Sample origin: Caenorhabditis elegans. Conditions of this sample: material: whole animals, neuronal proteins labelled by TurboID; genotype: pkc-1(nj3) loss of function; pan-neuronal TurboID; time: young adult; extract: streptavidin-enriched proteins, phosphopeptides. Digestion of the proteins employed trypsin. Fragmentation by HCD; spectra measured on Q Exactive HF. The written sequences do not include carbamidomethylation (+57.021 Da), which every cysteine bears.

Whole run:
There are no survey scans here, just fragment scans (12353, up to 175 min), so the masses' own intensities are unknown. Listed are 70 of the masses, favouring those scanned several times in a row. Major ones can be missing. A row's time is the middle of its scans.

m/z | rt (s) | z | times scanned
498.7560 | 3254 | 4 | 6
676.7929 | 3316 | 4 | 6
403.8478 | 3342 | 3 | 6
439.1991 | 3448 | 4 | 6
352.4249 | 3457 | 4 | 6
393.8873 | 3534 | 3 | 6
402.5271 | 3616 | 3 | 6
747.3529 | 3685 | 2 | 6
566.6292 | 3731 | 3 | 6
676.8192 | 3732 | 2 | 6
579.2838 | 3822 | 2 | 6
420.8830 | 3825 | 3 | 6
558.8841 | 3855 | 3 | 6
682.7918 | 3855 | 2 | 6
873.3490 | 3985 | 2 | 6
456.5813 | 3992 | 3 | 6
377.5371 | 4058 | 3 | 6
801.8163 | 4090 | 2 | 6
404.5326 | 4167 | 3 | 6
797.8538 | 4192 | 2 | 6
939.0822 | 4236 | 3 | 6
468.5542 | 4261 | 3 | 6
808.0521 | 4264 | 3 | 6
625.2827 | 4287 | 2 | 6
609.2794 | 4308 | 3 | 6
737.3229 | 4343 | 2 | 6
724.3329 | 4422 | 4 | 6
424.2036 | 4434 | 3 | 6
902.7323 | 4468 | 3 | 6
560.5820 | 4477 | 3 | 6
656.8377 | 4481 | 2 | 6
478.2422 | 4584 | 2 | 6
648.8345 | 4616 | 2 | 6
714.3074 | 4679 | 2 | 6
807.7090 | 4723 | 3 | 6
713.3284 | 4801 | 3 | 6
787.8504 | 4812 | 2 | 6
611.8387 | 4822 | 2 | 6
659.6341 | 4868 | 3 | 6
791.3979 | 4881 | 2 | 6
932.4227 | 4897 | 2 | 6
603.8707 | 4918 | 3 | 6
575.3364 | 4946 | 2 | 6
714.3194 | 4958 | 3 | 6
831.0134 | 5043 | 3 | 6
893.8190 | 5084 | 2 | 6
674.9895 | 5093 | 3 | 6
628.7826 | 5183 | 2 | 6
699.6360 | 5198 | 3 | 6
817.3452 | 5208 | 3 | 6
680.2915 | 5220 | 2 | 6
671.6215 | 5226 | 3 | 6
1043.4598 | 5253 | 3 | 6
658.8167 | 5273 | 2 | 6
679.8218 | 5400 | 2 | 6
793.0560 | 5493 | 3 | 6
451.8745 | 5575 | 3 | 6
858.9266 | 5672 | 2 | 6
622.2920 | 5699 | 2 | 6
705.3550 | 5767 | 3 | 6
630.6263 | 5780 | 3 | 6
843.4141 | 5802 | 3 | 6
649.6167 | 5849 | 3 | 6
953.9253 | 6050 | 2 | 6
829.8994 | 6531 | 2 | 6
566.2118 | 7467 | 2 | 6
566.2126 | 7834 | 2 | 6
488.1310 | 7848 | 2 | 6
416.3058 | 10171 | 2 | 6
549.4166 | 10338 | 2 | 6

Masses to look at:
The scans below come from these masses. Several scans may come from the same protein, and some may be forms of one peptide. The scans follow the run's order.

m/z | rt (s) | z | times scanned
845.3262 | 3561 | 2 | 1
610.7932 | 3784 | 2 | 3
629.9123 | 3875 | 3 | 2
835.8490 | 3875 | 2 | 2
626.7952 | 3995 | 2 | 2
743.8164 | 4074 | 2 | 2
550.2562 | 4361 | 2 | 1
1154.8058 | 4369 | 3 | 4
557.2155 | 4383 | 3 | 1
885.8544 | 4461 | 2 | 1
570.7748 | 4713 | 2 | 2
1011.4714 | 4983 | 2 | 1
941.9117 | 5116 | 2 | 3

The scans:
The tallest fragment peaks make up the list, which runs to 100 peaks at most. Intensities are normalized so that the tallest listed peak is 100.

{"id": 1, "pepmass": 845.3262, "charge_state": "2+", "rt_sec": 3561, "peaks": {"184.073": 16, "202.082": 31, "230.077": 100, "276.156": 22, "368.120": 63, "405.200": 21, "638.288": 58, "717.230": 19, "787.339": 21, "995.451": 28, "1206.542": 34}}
Ranking:
1. NDSS[Phospho]PNTDTSSVEEK (80%)
2. NDS[Phospho]SPNTDTSSVEEK (10%)
Localization is not certain.
Fragment assignments (first sequence): {"a2": 202.082, "b2": 230.077, "y2": 276.156, "y3": 405.200, "y12-H3PO4++": 638.288, "y9": 995.451, "y11": 1206.542}

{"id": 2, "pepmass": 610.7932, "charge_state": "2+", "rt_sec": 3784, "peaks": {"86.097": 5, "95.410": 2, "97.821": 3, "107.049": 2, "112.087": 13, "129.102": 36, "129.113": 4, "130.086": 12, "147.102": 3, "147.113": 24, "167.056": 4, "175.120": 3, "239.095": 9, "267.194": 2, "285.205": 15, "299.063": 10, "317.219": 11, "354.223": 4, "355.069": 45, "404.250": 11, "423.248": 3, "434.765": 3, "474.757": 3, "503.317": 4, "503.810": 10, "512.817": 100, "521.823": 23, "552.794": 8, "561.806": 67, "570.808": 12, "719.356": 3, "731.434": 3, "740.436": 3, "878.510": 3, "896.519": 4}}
Ranking:
1. RKS[Phospho]S[Phospho]VVSGLK (99%)
Fragment assignments: {"imm(L/I)": 86.097, "imm(R-NH3)": 112.087, "y1-H2O": 129.102, "a1": 129.113, "y1-NH3": 130.086, "y1": 147.113, "b2-H2O": 267.194, "b2": 285.205, "y3": 317.219, "b3-H3PO4": 354.223, "y4": 404.250, "y5": 503.317, "precursor-H3PO4++": 561.806, "b6-H3PO4": 719.356}

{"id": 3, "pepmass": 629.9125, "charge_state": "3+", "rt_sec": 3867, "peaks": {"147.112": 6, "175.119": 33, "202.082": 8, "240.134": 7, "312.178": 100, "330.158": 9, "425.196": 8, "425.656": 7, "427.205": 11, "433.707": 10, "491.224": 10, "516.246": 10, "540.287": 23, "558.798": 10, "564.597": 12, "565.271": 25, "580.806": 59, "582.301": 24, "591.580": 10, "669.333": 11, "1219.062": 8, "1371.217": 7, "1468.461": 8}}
Ranking:
1. QRDS[Phospho]IEDS[Phospho]QEIDHR (99%)
Fragment assignments: {"y1": 175.119, "y2": 312.178, "y3": 427.205, "y7-H3PO4++": 433.707, "y8-H3PO4++": 491.224, "y4": 540.287, "b5-H3PO4": 582.301, "y5": 669.333}

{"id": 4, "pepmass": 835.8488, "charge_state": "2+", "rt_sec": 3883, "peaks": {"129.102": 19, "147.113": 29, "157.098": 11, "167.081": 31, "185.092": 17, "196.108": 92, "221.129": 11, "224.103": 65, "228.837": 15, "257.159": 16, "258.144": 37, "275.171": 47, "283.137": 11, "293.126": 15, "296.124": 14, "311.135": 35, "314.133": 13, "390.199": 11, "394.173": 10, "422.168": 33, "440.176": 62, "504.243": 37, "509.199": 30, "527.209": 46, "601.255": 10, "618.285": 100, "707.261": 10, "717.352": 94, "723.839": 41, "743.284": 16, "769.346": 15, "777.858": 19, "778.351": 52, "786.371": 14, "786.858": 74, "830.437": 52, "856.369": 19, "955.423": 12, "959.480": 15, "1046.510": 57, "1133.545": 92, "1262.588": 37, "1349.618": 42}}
Ranking:
1. GS[Phospho]PSESSEIVNNDQK (99%)
Fragment assignments: {"y1-H2O": 129.102, "y1": 147.113, "int PS-CO": 157.098, "int PS-H2O": 167.081, "int PS": 185.092, "b3-H3PO4": 224.103, "y2-H2O": 257.159, "y2-NH3": 258.144, "y2": 275.171, "int PSE-H2O": 296.124, "b4-H3PO4": 311.135, "int PSE": 314.133, "y3": 390.199, "b5-H3PO4": 440.176, "y4": 504.243, "b6-H3PO4": 527.209, "y5-NH3": 601.255, "y5": 618.285, "y6": 717.352, "y13++": 723.839, "b8-H3PO4": 743.284, "precursor-H3PO4++": 786.858, "y7": 830.437, "b9-H3PO4": 856.369, "y8": 959.480, "y9": 1046.510, "y10": 1133.545, "y11": 1262.588, "y12": 1349.618}

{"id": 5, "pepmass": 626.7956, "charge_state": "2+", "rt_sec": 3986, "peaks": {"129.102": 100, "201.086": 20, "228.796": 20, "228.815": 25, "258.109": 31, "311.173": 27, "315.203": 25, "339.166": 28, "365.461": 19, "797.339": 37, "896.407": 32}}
Ranking:
1. EAGVVVTDS[Phospho]PAK (80%)
2. EAGVVVT[Phospho]DSPAK (5%)
Localization is not certain.
Fragment assignments (first sequence): {"y1-H2O": 129.102, "b2": 201.086, "b3": 258.109, "y3": 315.203, "b4-H2O": 339.166, "y7": 797.339, "y8": 896.407}

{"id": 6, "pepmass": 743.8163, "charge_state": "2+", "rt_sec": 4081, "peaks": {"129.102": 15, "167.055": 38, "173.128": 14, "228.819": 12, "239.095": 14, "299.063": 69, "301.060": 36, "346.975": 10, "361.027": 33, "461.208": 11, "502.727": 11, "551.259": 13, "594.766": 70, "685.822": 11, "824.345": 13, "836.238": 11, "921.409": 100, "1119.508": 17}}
Ranking:
1. TVS[Phospho]PTPSADSMASR (80%)
Fragment assignments: {"a2": 173.128, "y9++": 461.208, "y10-H2O++": 502.727, "y5": 551.259, "y12-H3PO4++": 594.766, "y9": 921.409, "y11": 1119.508}

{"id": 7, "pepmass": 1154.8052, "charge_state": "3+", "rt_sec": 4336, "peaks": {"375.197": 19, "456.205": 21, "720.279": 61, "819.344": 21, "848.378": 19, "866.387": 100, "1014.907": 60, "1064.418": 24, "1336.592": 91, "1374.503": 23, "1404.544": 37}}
Ranking:
1. FGHNPQNAPQSSAPAGAEAQES[Phospho]EEEVDDDEAR (60%)
Fragment assignments: {"y3": 375.197, "y6": 720.279, "y7": 819.344, "b8-H2O": 848.378, "b8": 866.387, "y19-H3PO4++": 1014.907, "b13": 1336.592, "y12-H3PO4": 1404.544}

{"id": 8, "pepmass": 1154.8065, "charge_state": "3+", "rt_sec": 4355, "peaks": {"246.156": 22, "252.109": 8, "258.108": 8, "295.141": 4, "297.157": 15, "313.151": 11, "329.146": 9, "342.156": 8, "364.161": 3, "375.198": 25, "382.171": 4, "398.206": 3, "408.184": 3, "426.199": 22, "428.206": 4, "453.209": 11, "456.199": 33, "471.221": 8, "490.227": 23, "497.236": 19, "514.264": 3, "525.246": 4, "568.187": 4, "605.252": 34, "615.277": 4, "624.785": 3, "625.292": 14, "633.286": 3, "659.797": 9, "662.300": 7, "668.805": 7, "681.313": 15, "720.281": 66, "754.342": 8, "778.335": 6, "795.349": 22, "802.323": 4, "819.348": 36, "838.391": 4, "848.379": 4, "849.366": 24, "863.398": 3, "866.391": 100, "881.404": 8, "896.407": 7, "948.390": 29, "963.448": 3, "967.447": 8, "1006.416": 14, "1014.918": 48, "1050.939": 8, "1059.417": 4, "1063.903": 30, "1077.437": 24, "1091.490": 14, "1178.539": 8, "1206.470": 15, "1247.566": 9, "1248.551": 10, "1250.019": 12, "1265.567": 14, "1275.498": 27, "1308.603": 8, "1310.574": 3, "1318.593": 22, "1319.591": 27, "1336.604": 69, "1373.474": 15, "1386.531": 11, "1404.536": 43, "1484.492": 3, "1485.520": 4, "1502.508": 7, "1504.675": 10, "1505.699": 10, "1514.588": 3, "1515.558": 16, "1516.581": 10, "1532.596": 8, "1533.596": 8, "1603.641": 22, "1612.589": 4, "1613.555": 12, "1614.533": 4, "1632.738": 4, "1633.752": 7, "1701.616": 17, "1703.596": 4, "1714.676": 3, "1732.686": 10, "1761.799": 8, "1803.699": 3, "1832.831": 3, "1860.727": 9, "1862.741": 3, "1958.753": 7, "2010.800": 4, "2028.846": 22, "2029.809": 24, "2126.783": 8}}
Ranking:
1. FGHNPQNAPQSSAPAGAEAQES[Phospho]EEEVDDDEAR (99%)
Fragment assignments: {"y2": 246.156, "int HN": 252.109, "int QE": 258.108, "int PQS-H2O": 295.141, "int APQ": 297.157, "int PQS": 313.151, "int EAQ": 329.146, "b3": 342.156, "y3": 375.198, "int PAGAE": 426.199, "a4": 428.206, "b4": 456.199, "int PQSSA": 471.221, "y4": 490.227, "int PAGAEA": 497.236, "y5": 605.252, "b12++": 633.286, "b13-H2O++": 659.797, "b13++": 668.805, "b6": 681.313, "y6": 720.281, "b7-NH3": 778.335, "b7": 795.349, "y7-NH3": 802.323, "y7": 819.348, "a8": 838.391, "b8-H2O": 848.379, "b8-NH3": 849.366, "b8": 866.391, "b18++": 881.404, "y8": 948.390, "b9": 963.448, "y19-H3PO4++": 1014.918, "y9-H2O": 1059.417, "y19++": 1063.903, "y9": 1077.437, "b10": 1091.490, "b11": 1178.539, "y10": 1206.470, "b12-H2O": 1247.566, "b12-NH3": 1248.551, "y24-H3PO4++": 1250.019, "b12": 1265.567, "y11-H3PO4": 1275.498, "a13": 1308.603, "b13-H2O": 1318.593, "b13-NH3": 1319.591, "b13": 1336.604, "y11": 1373.474, "y12-H3PO4": 1404.536, "y12-H2O": 1484.492, "y12": 1502.508, "b15": 1504.675, "y13-H3PO4": 1532.596, "y13-H3PO4 iso1": 1533.596, "y14-H3PO4": 1603.641, "y13-NH3": 1613.555, "b17": 1632.738, "b17 iso1": 1633.752, "y14": 1701.616, "y15-H3PO4": 1732.686, "b18": 1761.799, "y16-H3PO4": 1803.699, "b19": 1832.831, "y17-H3PO4": 1860.727, "y19-H3PO4": 2028.846, "y19": 2126.783}

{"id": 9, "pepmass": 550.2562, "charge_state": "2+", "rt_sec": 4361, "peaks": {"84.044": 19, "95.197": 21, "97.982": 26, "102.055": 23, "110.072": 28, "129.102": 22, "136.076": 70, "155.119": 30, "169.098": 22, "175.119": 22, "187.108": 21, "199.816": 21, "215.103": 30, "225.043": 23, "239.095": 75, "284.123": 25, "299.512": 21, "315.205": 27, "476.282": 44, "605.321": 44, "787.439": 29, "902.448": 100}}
Ranking:
1. VDS[Phospho]LETTVR (99%)
Fragment assignments: {"imm(E-H2O)": 84.044, "imm(E)": 102.055, "y1": 175.119, "a2": 187.108, "b2": 215.103, "b3-H3PO4": 284.123, "y4": 476.282, "y5": 605.321, "y7-H3PO4": 787.439, "y8-H3PO4": 902.448}

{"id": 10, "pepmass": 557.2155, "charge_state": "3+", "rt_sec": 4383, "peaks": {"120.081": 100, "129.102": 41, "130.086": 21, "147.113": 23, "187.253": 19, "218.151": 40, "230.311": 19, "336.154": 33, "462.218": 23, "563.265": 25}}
Ranking:
1. SSKEDS[Phospho]MDFTDEAK (40%)
2. SS[Phospho]KEDSMDFTDEAK (30%)
3. S[Phospho]SKEDSMDFTDEAK (20%)
Localization is not certain.
Fragment assignments (first sequence): {"imm(F)": 120.081, "y1-H2O": 129.102, "y1-NH3": 130.086, "y1": 147.113, "y2": 218.151, "y4": 462.218, "y5": 563.265}

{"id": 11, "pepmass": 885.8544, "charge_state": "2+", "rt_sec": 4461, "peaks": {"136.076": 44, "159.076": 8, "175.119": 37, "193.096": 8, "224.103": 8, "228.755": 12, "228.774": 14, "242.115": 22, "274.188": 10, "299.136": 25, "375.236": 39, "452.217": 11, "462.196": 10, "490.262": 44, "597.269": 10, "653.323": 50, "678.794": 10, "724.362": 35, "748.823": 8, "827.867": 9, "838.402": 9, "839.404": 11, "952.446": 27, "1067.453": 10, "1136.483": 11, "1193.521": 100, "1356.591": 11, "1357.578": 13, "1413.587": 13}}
Ranking:
1. GTTGYGS[Phospho]DNNAYDTVR (99%)
Fragment assignments: {"imm(Y)": 136.076, "b2": 159.076, "y1": 175.119, "b3-H2O": 242.115, "y2": 274.188, "b4-H2O": 299.136, "y3": 375.236, "b5-H2O": 462.196, "y4": 490.262, "y11-H3PO4++": 597.269, "y5": 653.323, "y12-H3PO4++": 678.794, "y6": 724.362, "y7": 838.402, "y8": 952.446, "y10-H3PO4": 1136.483, "y11-H3PO4": 1193.521, "y12-H3PO4": 1356.591, "y13-H3PO4": 1413.587}

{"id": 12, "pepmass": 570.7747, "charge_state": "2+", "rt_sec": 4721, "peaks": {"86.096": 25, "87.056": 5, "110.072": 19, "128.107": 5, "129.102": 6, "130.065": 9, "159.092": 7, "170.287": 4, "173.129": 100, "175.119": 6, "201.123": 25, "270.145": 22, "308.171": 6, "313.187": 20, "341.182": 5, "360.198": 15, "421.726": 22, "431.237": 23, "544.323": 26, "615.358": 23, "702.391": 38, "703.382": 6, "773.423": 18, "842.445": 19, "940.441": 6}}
Ranking:
1. SLS[Phospho]ASALAANR (99%)
Fragment assignments: {"imm(L/I)": 86.096, "imm(N)": 87.056, "a2": 173.129, "y1": 175.119, "b2": 201.123, "b3-H3PO4": 270.145, "b4-H3PO4": 341.182, "y3": 360.198, "y9-H3PO4++": 421.726, "y4": 431.237, "y5": 544.323, "y6": 615.358, "y7": 702.391, "y8": 773.423, "y9-H3PO4": 842.445, "y9": 940.441}

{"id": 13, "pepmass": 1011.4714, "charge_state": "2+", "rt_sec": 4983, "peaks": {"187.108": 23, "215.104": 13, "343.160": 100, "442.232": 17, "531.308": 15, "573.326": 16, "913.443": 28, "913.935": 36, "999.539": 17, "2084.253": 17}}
Ranking:
1. DVQVPETSS[Phospho]PTVEPTVEK (65%)
2. DVQVPETS[Phospho]SPTVEPTVEK (15%)
3. DVQVPET[Phospho]SSPTVEPTVEK (10%)
Localization is not certain.
Fragment assignments (first sequence): {"a2": 187.108, "b2": 215.104, "b3": 343.160, "b4": 442.232, "y5": 573.326, "y9": 999.539}

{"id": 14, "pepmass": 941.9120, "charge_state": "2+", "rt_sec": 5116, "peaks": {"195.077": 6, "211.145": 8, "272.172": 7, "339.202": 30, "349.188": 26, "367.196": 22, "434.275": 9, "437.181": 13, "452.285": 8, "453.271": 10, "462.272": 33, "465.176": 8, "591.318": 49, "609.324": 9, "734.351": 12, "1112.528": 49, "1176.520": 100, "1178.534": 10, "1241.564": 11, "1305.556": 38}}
Ranking:
1. SS[Phospho]PLLEPSEEPVM[Oxidation]ESR (65%)
2. S[Phospho]SPLLEPSEEPVM[Oxidation]ESR (25%)
Localization is not certain.
Fragment assignments (first sequence): {"int PL": 211.145, "b4-H3PO4": 367.196, "a4": 437.181, "int PLLE": 453.271, "b4": 465.176, "b6-H3PO4": 609.324, "y6": 734.351, "y10-CH4SO": 1112.528, "y10": 1176.520, "y11-CH4SO": 1241.564, "y11": 1305.556}

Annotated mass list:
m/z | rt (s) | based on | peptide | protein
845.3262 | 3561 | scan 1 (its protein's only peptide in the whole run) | NDSS[Phospho]PNTDTSSVEEK (site uncertain) | sem-4 (rests on one peptide)
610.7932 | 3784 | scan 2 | RKS[Phospho]S[Phospho]VVSGLK | cla-1
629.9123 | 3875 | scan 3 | QRDS[Phospho]IEDS[Phospho]QEIDHR | cla-1
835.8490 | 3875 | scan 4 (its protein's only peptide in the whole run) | GS[Phospho]PSESSEIVNNDQK | hsp-16.1 (rests on one peptide)
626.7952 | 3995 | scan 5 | EAGVVVTDS[Phospho]PAK (site uncertain) | sucl-1
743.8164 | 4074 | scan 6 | TVS[Phospho]PTPSADSMASR (uncertain) | cla-1, if the peptide is right
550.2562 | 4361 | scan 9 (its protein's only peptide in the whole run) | VDS[Phospho]LETTVR | elks-1 (rests on one peptide)
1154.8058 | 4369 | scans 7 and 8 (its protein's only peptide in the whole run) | FGHNPQNAPQSSAPAGAEAQES[Phospho]EEEVDDDEAR | ppfr-4 (rests on one peptide)
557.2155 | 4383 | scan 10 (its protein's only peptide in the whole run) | SSKEDS[Phospho]MDFTDEAK (site uncertain) | pxf-1 (rests on one peptide)
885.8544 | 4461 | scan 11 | GTTGYGS[Phospho]DNNAYDTVR | let-805
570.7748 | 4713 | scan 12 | SLS[Phospho]ASALAANR | let-805
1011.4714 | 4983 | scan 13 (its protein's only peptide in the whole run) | DVQVPETSS[Phospho]PTVEPTVEK (site uncertain) | ttn-1 (rests on one peptide)
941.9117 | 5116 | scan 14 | SS[Phospho]PLLEPSEEPVM[Oxidation]ESR (site uncertain) | cla-1

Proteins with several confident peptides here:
- Scans 2, 3 and 14: 3 peptides of Protein clarinet (cla-1, W6RTA4). These scans cover residues 86-99, 1782-1797 and 5655-5664 of its 8922 residues. Scan 6 may belong here too.
- Scans 11 and 12: 2 peptides of Fibronectin type-III domain-containing protein (let-805, Q9UB28). These scans cover residues 4210-4220 and 4330-4345 of its 4450 residues.